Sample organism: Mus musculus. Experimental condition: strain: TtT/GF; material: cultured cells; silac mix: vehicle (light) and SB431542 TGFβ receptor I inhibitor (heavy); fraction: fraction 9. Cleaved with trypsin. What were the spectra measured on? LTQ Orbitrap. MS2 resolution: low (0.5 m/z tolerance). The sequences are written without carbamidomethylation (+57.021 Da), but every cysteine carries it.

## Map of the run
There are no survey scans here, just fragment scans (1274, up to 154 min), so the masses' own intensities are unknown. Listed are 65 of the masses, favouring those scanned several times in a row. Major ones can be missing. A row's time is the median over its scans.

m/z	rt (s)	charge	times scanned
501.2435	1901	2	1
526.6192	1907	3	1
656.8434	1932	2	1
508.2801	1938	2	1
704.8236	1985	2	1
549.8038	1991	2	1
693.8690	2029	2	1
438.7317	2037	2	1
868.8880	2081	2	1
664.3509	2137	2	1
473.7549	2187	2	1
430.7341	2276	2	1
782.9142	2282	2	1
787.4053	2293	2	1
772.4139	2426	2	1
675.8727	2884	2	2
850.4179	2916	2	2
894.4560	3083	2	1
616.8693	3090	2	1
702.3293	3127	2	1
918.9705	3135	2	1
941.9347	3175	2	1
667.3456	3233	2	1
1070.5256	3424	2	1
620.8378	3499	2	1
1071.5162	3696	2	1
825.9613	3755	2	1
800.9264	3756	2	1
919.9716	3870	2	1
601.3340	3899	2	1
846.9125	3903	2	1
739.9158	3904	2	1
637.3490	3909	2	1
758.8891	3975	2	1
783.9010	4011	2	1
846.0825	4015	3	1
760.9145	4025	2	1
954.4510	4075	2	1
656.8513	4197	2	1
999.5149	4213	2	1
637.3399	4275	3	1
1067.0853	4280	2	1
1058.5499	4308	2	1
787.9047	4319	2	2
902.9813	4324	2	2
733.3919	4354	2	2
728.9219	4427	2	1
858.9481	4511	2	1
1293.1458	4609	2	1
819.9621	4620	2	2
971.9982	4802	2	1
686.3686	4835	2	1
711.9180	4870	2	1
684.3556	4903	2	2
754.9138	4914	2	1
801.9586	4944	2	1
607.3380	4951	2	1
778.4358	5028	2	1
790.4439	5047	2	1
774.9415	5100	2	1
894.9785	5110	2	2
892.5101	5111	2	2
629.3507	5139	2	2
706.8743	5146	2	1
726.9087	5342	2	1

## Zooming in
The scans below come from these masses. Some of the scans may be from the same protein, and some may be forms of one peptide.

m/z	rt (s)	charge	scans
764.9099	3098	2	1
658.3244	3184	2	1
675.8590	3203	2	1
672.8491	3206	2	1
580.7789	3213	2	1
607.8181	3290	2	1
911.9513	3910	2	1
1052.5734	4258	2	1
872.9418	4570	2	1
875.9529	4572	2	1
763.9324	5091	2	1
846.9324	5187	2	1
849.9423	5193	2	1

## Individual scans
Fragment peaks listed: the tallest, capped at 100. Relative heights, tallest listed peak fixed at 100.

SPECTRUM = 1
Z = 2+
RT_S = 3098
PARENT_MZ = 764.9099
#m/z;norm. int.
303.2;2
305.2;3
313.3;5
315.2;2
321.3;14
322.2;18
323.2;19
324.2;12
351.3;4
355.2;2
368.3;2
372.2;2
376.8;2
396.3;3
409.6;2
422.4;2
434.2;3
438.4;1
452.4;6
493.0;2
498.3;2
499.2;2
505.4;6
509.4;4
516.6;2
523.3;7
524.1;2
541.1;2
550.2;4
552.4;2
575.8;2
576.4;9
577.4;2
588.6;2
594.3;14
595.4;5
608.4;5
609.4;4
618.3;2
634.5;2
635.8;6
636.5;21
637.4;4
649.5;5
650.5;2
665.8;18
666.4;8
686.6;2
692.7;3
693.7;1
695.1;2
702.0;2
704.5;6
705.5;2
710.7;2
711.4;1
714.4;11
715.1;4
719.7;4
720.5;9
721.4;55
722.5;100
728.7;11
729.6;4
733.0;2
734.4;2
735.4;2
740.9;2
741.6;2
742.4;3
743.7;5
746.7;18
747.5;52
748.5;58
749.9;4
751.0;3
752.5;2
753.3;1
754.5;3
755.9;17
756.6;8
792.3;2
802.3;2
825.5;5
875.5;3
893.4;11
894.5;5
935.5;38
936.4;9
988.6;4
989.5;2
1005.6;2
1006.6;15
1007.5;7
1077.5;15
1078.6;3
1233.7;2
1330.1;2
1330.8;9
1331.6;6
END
Identified fragments:
313.3	y2
636.5	y5
935.5	y8
1006.6	y9
1077.5	y10
1233.7	y12
1330.8	y13
665.8	y13²⁺
714.4	y14²⁺
452.4	b5
523.3	b6
594.3	b7
893.4	b10
988.6	y9-H2O
434.2	b5-H2O
505.4	b6-H2O
576.4	b7-H2O
875.5	b10-H2O
755.9	p-H2O²⁺
577.4	b7-H2O M+1
595.4	b7 M+1
637.4	y5 M+1
894.5	b10 M+1
936.4	y8 M+1
1007.5	y9 M+1
1078.6	y10 M+1
1331.6	y13 M+1
Likeliest peptide: TPPGVAAPSDPLLCK(+6.02) - confident, 99%
From: RNA-binding motif, single-stranded-interacting protein 2 (Rbms2, Q8VC70)

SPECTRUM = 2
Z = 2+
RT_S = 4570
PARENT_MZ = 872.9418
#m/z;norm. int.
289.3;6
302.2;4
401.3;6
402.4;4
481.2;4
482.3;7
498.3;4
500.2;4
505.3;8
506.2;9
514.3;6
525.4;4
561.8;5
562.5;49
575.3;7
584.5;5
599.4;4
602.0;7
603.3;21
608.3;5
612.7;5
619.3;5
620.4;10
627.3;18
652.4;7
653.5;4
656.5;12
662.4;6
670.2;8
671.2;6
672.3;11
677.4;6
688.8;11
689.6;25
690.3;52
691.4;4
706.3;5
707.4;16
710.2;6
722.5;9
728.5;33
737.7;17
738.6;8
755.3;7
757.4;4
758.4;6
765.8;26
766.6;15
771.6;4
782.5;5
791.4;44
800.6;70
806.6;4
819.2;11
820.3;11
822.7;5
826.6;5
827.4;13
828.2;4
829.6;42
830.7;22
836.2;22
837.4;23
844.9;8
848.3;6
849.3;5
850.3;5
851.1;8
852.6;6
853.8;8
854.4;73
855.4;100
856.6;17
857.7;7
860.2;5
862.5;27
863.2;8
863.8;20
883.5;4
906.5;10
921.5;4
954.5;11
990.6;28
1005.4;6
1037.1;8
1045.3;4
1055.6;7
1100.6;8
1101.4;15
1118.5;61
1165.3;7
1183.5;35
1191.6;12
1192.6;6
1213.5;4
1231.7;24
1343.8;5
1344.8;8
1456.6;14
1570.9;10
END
Identified fragments:
289.3	y2
562.5	y4
690.3	y5
791.4	y6
862.5	y7
990.6	y8
1118.5	y9
1231.7	y10
1344.8	y11
722.5	y12²⁺
302.2	b2
401.3	b3
514.3	b4
627.3	b5
755.3	b6
883.5	b7
954.5	b8
1055.6	b9
1183.5	b10
1343.8	b11
1456.6	b12
1570.9	b13
672.3	y5-H2O
1100.6	y9-H2O
1101.4	y9-NH3
1213.5	y10-H2O
599.4	a5
863.8	p-H2O²⁺
691.4	y5 M+1
Likeliest peptide: WDVLIQQATQCLNR - confident, 99%
From: Heterogeneous nuclear ribonucleoprotein U-like protein 1 (Hnrnpul1, Q8VDM6)

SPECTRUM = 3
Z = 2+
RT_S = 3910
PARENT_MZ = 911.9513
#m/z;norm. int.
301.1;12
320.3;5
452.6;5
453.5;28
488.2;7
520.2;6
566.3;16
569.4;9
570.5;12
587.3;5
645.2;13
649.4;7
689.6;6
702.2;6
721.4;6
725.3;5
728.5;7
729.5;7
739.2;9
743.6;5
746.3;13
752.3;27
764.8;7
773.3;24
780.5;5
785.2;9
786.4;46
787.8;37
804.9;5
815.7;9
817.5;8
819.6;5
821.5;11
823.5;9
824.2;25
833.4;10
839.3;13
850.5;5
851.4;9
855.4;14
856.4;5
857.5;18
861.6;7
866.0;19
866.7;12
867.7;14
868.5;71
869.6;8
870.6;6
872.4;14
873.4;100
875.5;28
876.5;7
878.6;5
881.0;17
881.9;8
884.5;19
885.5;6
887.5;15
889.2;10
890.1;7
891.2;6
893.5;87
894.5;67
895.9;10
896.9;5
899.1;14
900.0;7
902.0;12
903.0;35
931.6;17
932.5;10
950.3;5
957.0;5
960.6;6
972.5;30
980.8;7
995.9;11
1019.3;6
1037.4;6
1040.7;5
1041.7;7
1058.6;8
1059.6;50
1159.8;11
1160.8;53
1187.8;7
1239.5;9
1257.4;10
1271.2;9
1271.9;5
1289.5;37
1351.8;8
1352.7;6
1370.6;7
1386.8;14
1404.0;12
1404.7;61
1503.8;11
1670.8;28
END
Identified fragments:
566.3	y4
786.4	y6
873.4	y7
972.5	y8
1059.6	y9
1160.8	y10
1289.5	y11
1404.7	y12
1503.8	y13
752.3	y13²⁺
787.8	y14²⁺
861.6	y15²⁺
320.3	b3
851.4	b8
950.3	b9
1037.4	b10
1257.4	b12
1370.6	b13
1670.8	b15
855.4	y7-H2O
1041.7	y9-H2O
746.3	b7-H2O
833.4	b8-H2O
1239.5	b12-H2O
645.2	b6-H2O or y11²⁺
903.0	p-H2O²⁺
Likeliest peptide: TFAVDETSVSGYIYHK(+6.02) - confident, 99%
From: Regulator of nonsense transcripts 1 (Upf1, Q9EPU0)

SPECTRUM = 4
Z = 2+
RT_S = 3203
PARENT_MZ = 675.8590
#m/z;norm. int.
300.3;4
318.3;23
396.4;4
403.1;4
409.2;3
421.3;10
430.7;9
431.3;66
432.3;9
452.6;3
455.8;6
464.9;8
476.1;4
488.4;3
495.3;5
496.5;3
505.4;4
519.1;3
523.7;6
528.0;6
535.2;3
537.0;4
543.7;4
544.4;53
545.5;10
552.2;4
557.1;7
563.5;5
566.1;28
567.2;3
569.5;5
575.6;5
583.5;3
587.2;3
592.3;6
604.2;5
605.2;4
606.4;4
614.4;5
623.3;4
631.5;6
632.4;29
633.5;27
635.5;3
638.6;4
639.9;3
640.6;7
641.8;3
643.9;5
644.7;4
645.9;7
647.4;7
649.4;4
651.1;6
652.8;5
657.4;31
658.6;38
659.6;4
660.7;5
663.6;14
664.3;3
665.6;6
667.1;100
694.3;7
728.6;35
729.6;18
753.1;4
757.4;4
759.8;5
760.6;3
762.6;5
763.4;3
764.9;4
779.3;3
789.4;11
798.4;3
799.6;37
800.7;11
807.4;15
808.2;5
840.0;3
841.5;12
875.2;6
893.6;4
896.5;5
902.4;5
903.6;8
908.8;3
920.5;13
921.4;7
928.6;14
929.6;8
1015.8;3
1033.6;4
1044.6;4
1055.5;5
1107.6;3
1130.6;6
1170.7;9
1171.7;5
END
Identified fragments:
318.3	y2
431.3	y3
544.4	y4
657.4	y5
728.6	y6
799.6	y7
928.6	y8
464.9	y8²⁺
1130.6	y10
566.1	y10²⁺
552.2	b5
623.3	b6
694.3	b7
807.4	b8
920.5	b9
1033.6	b10
1170.7	b11
300.3	y2-H2O
789.4	b8-H2O
667.1	p-H2O²⁺
432.3	y3 M+1
545.5	y4 M+1
729.6	y6 M+1
800.7	y7 M+1
808.2	b8 M+1
921.4	b9 M+1
929.6	y8 M+1
1171.7	b11 M+1
Likeliest peptide: GYSDEAALILHR(+6.02) - confident, 99%
From: Alpha-mannosidase 2 (Man2a1, P27046)

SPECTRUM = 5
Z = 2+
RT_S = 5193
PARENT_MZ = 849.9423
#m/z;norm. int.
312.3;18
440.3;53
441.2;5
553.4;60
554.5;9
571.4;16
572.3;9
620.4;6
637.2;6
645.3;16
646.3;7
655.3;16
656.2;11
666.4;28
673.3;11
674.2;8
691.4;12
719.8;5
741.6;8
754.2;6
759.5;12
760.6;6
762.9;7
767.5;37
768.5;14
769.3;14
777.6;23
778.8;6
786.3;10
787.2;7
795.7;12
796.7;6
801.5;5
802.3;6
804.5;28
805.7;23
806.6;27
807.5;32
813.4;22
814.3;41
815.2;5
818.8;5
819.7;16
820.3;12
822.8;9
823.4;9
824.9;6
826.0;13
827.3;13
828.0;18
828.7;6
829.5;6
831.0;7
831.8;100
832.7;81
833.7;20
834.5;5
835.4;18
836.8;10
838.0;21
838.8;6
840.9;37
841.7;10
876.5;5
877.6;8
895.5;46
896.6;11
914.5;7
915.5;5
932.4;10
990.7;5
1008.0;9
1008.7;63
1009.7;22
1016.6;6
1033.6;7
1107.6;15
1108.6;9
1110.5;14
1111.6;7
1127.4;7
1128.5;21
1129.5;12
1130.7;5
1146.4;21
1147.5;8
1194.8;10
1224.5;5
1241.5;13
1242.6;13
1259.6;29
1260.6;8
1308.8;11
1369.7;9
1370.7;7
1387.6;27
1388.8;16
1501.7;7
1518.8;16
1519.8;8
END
Identified fragments:
312.3	y2
440.3	y3
553.4	y4
666.4	y5
767.5	y6
895.5	y7
1008.7	y8
1107.6	y9
1194.8	y10
1308.8	y11
762.9	y13²⁺
806.6	y14²⁺
691.4	b7
804.5	b8
932.4	b9
1033.6	b10
1146.4	b11
1259.6	b12
1387.6	b13
1518.8	b14
877.6	y7-H2O
990.7	y8-H2O
673.3	b7-H2O
786.3	b8-H2O
914.5	b9-H2O
1016.6	b10-NH3
1128.5	b11-H2O
1242.6	b12-NH3
1369.7	b13-H2O
1501.7	b14-NH3
840.9	p-H2O²⁺
441.2	y3 M+1
554.5	y4 M+1
768.5	y6 M+1
896.6	y7 M+1
1009.7	y8 M+1
1108.6	y9 M+1
1147.5	b11 M+1
1260.6	b12 M+1
1388.8	b13 M+1
1519.8	b14 M+1
Likeliest peptide: SSSENSVLQTLLQMR(+6.02) - confident, 99%
From: Small ribosomal subunit protein mS35 (Mrps35, Q8BJZ4)

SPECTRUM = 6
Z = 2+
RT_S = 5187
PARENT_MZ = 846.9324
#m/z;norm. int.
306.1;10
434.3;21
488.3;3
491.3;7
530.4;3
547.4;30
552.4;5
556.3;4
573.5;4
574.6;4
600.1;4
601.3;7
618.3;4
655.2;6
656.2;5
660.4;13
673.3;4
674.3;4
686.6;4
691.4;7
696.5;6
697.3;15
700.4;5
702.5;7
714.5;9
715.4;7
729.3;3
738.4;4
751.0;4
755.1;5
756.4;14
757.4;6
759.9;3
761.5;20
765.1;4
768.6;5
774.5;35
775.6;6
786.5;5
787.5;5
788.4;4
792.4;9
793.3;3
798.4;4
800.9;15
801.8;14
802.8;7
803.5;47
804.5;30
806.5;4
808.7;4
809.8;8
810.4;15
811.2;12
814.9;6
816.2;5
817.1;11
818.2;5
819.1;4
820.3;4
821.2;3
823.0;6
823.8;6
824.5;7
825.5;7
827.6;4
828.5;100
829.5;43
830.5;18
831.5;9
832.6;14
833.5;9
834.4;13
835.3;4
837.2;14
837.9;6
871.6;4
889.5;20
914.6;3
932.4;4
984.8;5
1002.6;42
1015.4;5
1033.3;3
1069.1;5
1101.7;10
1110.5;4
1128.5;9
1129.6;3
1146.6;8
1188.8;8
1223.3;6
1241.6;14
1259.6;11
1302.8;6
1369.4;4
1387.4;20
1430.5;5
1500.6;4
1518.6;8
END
Relative to scan 5, this peptide measures about 6.02 Da lighter. Recurring here: scan 5's b7, b9, b11 and b12. Moved by the same mass: scan 5's y2 to 306.1, y3 to 434.3, y4 to 547.4, y5 to 660.4, y6 to 761.5.
Identified fragments:
306.1	y2
434.3	y3
547.4	y4
660.4	y5
761.5	y6
889.5	y7
1002.6	y8
1101.7	y9
1188.8	y10
1302.8	y11
803.5	y14²⁺
691.4	b7
932.4	b9
1146.6	b11
1259.6	b12
530.4	y4-NH3
871.6	y7-H2O
488.3	b5-NH3
673.3	b7-H2O
674.3	b7-NH3
786.5	b8-H2O
1015.4	b10-H2O
1128.5	b11-H2O
1241.6	b12-H2O
1518.6	b14 or y13
Likeliest peptide: SSSENSVLQTLLQMR - confident, 99%
From: Small ribosomal subunit protein mS35 (Mrps35, Q8BJZ4)

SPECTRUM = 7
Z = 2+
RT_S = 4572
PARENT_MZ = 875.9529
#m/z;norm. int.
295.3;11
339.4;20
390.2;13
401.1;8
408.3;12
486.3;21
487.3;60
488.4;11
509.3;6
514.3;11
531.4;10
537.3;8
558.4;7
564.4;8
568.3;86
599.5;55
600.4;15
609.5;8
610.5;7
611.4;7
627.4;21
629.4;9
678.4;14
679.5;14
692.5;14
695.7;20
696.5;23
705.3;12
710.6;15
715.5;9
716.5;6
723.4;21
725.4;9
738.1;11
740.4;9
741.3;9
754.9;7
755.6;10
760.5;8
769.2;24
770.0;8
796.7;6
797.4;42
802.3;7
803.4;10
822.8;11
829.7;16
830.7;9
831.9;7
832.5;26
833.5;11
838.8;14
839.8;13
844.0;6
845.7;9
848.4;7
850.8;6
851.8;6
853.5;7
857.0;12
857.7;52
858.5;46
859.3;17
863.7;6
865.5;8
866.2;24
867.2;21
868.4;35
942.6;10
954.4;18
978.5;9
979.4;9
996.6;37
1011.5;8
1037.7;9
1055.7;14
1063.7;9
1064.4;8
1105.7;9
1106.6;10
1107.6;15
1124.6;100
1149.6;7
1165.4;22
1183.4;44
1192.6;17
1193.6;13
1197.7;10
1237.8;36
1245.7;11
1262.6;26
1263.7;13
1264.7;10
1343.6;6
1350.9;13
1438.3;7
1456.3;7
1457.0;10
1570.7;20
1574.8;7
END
Compared with scan 2, this peptide measures about 6.02 Da heavier. The peaks in common include that scan's b4, b5, b6, b8, b9, b10, b11 and b13. Moved by the same mass: scan 2's y2 to 295.3, y4 to 568.3, y5 to 696.5, y6 to 797.4, y7 to 868.4.
Identified fragments:
295.3	y2
408.3	y3
568.3	y4
696.5	y5
797.4	y6
868.4	y7
996.6	y8
1124.6	y9
1237.8	y10
1350.9	y11
401.1	b3
514.3	b4
627.4	b5
755.6	b6
954.4	b8
1055.7	b9
1183.4	b10
1343.6	b11
1570.7	b13
390.2	y3-H2O
678.4	y5-H2O
978.5	y8-H2O
1106.6	y9-H2O
1107.6	y9-NH3
609.5	b5-H2O
865.5	b7-H2O
1037.7	b9-H2O
486.3	a4
599.5	a5
Likeliest peptide: WDVLIQQATQCLNR(+6.02) - confident, 99%
From: Heterogeneous nuclear ribonucleoprotein U-like protein 1 (Hnrnpul1, Q8VDM6)

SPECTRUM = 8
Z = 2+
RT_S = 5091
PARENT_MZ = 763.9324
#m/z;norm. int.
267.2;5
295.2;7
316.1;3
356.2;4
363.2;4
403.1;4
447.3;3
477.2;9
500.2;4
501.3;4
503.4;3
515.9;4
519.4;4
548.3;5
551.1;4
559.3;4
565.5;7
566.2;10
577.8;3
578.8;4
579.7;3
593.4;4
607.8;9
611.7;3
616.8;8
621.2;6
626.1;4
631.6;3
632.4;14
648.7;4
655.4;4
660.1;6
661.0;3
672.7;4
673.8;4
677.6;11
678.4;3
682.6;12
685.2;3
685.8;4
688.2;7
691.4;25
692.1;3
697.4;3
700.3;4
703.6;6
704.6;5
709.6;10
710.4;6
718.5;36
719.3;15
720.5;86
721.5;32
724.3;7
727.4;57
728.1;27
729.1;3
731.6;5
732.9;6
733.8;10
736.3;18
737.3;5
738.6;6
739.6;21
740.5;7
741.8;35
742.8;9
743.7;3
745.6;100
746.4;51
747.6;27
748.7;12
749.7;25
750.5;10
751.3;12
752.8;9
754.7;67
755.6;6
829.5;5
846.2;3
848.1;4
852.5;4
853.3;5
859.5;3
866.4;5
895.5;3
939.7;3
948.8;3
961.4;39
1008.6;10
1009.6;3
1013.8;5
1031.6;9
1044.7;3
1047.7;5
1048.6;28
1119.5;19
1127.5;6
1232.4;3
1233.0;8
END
Identified fragments:
961.4	y9
1048.6	y10
1119.5	y11
616.8	y12²⁺
682.6	y13²⁺
295.2	b2
566.2	b5
632.4	y6-H2O
1031.6	y10-NH3
859.5	b8-H2O
754.7	p-H2O²⁺
Likeliest peptide: YMLASPDVASILLK(+6.02) - probable, 95%
From: Sodium/myo-inositol cotransporter (Slc5a3, Q9JKZ2)

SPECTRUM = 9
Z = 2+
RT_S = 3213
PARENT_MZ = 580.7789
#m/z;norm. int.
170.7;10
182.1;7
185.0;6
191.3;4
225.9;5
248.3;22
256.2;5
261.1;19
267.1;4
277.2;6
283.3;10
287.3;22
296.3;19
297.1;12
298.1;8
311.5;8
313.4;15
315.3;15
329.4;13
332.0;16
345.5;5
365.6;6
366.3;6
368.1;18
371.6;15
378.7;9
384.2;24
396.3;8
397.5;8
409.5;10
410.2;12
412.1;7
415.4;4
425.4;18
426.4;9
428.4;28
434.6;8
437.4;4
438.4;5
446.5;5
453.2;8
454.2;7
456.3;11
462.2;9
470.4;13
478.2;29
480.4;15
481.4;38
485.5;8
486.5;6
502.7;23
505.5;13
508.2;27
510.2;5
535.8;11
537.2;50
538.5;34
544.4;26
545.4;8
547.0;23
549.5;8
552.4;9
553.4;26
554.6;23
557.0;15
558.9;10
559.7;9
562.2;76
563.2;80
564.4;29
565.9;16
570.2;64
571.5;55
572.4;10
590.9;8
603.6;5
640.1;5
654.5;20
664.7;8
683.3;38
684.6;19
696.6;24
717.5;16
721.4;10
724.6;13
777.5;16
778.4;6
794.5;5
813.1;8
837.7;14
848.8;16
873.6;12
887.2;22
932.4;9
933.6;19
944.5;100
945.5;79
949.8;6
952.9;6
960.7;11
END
Identified fragments:
384.2	y3
570.2	y4
683.3	y5
944.5	y8
537.2	y9²⁺
478.2	b5
256.2	b3-H2O
571.5	p-H2O²⁺
Likeliest peptide: SEGGFIWACK(+6.02) - confident, 99%
From: Isocitrate dehydrogenase [NADP] cytoplasmic (Idh1, O88844)

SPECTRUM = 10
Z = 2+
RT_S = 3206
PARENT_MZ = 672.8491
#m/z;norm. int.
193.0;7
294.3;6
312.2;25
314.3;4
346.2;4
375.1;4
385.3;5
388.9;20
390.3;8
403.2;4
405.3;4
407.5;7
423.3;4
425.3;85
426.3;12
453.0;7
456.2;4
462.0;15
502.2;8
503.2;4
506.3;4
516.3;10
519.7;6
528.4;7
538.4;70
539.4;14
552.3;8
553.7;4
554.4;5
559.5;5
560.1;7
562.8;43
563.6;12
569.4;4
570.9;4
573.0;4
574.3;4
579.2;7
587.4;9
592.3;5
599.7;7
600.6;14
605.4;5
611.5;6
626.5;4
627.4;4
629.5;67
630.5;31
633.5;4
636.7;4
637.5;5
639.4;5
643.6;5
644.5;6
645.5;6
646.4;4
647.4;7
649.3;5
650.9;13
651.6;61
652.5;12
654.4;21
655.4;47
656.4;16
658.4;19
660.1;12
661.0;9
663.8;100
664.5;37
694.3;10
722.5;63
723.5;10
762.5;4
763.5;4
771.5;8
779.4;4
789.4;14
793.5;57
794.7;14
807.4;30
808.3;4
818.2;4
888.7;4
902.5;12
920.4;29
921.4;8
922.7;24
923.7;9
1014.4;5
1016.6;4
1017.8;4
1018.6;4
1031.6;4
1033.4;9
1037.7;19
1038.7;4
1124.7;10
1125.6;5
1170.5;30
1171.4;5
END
Against scan 4, this peptide measures about 6.02 Da lighter. Shared peaks include that scan's b5, b7, b8, b9, b10 and b11. Shifted by that mass: scan 4's y2 to 312.2, y3 to 425.3, y4 to 538.4, y5 to 651.6, y6 to 722.5.
Identified fragments:
312.2	y2
425.3	y3
538.4	y4
651.6	y5
722.5	y6
793.5	y7
922.7	y8
462.0	y8²⁺
1037.7	y9
1124.7	y10
562.8	y10²⁺
423.3	b4
552.3	b5
694.3	b7
807.4	b8
920.4	b9
1033.4	b10
1170.5	b11
633.5	y5-H2O
405.3	b4-H2O
605.4	b6-H2O
789.4	b8-H2O
902.5	b9-H2O
663.8	p-H2O²⁺
426.3	y3 M+1
539.4	y4 M+1
652.5	y5 M+1
723.5	y6 M+1
808.3	b8 M+1
921.4	b9 M+1
923.7	y8 M+1
1038.7	y9 M+1
1125.6	y10 M+1
1171.4	b11 M+1
Likeliest peptide: GYSDEAALILHR - confident, 99%
From: Alpha-mannosidase 2 (Man2a1, P27046)

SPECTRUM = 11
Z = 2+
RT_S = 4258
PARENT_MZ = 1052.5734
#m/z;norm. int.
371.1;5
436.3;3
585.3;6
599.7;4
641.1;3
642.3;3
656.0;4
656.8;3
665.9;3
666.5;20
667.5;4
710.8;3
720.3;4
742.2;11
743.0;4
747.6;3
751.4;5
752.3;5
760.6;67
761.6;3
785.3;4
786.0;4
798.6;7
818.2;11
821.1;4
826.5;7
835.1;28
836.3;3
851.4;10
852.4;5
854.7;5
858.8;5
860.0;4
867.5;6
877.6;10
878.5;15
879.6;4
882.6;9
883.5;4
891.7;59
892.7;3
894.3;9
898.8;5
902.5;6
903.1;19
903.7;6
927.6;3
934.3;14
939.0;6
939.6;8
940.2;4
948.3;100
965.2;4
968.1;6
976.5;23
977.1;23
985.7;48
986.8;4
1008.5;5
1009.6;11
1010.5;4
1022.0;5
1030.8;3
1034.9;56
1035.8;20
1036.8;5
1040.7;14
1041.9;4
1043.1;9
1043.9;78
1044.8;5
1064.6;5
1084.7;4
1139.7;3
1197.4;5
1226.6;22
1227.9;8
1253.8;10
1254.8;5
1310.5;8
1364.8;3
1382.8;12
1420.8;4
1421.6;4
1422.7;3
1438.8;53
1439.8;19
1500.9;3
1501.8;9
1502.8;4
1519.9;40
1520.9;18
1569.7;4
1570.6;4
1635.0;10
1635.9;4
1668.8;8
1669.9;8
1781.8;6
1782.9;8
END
Identified fragments:
436.3	y4
666.5	y6
878.5	y8
1040.7	y9
1139.7	y10
1253.8	y11
1382.8	y12
1519.9	y13
760.6	y13²⁺
1635.0	y14
818.2	y14²⁺
867.5	y15²⁺
903.1	y16²⁺
371.1	b3
585.3	b5
851.4	b7
1064.6	b9
1226.6	b10
1438.8	b12
1569.7	b13
1668.8	b14
835.1	b14²⁺
891.7	b15²⁺
976.5	b17²⁺
1364.8	y12-H2O
1501.8	y13-H2O
1420.8	b12-H2O
882.6	b15-H2O²⁺
948.3	b16²⁺ or b8-NH3
1043.9	p-H2O²⁺
667.5	y6 M+1
852.4	b7 M+1
879.6	y8 M+1
1041.9	y9 M+1
1254.8	y11 M+1
1439.8	b12 M+1
1520.9	y13 M+1
1570.6	b13 M+1
1635.9	y14 M+1
1669.9	b14 M+1
Likeliest peptide: WLAVDHENVR(+6.02)PDMVLLGK(+6.02) - confident, 99%
From: Ornithine aminotransferase, mitochondrial (Oat, P29758)

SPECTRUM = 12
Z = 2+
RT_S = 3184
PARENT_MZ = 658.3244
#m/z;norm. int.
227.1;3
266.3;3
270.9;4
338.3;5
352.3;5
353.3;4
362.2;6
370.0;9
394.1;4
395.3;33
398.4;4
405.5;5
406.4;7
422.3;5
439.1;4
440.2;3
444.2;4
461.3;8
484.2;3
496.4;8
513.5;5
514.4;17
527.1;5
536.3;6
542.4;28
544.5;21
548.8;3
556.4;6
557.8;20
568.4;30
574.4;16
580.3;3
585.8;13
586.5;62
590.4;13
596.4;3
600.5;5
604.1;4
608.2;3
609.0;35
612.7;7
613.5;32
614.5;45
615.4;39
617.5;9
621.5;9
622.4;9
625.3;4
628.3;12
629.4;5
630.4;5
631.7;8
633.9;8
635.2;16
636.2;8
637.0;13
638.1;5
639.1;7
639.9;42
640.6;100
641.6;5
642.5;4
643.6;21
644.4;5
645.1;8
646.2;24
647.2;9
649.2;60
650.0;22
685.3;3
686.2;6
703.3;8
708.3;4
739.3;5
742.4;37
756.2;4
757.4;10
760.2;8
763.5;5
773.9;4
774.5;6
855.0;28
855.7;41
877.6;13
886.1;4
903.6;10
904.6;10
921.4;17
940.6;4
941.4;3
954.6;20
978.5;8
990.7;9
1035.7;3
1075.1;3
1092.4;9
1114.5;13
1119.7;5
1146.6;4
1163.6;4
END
Identified fragments:
338.3	y3
395.3	y4
542.4	y5
613.5	y6
742.4	y7
855.7	y8
954.6	y9
1114.5	y10
557.8	y10²⁺
362.2	b3
461.3	b4
574.4	b5
703.3	b6
774.5	b7
921.4	b8
978.5	b9
1092.4	b10
1163.6	b11
596.4	y6-NH3
444.2	b4-NH3
556.4	b5-H2O
685.3	b6-H2O
757.4	b7-NH3
1146.6	b11-NH3
649.2	p-H2O²⁺
Likeliest peptide: SNCVLEAFGNAK(+6.02) - confident, 99%
From: Unconventional myosin-Id (Myo1d, Q5SYD0)

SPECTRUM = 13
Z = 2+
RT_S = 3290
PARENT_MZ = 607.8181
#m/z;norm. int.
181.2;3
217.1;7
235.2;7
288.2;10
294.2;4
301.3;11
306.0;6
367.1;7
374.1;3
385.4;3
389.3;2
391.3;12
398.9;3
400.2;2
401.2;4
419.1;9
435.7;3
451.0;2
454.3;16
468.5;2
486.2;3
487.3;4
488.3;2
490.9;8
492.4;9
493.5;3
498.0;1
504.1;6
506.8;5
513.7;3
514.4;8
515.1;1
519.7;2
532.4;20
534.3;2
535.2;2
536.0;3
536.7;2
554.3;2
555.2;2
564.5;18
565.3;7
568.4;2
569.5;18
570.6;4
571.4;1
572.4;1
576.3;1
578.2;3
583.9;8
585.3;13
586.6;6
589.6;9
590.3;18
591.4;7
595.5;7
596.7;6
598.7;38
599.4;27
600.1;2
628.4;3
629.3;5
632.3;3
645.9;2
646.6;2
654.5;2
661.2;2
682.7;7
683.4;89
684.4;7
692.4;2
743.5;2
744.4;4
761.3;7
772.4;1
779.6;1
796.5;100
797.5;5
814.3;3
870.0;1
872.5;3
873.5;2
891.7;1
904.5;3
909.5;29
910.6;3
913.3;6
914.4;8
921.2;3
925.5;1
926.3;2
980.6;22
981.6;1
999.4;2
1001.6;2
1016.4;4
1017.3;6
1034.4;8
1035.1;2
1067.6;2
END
Identified fragments:
181.2	y1
454.3	y3
569.5	y4
683.4	y5
796.5	y6
909.5	y7
980.6	y8
1067.6	y9
235.2	b2
419.1	b4
532.4	b5
217.1	b2-H2O
288.2	b3-H2O
514.4	b5-H2O
628.4	b6-H2O
629.3	b6-NH3
743.5	b7-H2O
744.4	b7-NH3
904.5	b8-NH3
391.3	a4
598.7	p-H2O²⁺
570.6	y4 M+1
684.4	y5 M+1
797.5	y6 M+1
910.6	y7 M+1
981.6	y8 M+1
Likeliest peptide: FSALLNDCIR(+6.02) - confident, 99%
From: Protein Niban 1 (Niban1, Q3UW53)

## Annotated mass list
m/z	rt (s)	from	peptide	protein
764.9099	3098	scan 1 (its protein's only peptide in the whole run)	TPPGVAAPSDPLLCK(+6.02)	Rbms2 (rests on one peptide)
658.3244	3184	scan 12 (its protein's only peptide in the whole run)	SNCVLEAFGNAK(+6.02)	Myo1d (rests on one peptide)
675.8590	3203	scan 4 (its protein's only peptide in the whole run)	GYSDEAALILHR(+6.02)	Man2a1 (rests on one peptide)
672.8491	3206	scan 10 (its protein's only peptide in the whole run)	GYSDEAALILHR	Man2a1 (rests on one peptide)
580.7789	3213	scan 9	SEGGFIWACK(+6.02)	Idh1
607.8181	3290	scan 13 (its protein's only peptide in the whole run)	FSALLNDCIR(+6.02)	Niban1 (rests on one peptide)
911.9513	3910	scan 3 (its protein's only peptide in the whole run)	TFAVDETSVSGYIYHK(+6.02)	Upf1 (rests on one peptide)
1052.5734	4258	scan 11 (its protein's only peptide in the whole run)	WLAVDHENVR(+6.02)PDMVLLGK(+6.02)	Oat (rests on one peptide)
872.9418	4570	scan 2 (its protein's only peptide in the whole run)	WDVLIQQATQCLNR	Hnrnpul1 (rests on one peptide)
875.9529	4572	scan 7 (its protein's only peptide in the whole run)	WDVLIQQATQCLNR(+6.02)	Hnrnpul1 (rests on one peptide)
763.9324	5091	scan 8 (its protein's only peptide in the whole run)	YMLASPDVASILLK(+6.02)	Slc5a3 (rests on one peptide)
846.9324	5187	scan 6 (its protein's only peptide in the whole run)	SSSENSVLQTLLQMR	Mrps35 (rests on one peptide)
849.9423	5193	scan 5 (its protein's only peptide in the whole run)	SSSENSVLQTLLQMR(+6.02)	Mrps35 (rests on one peptide)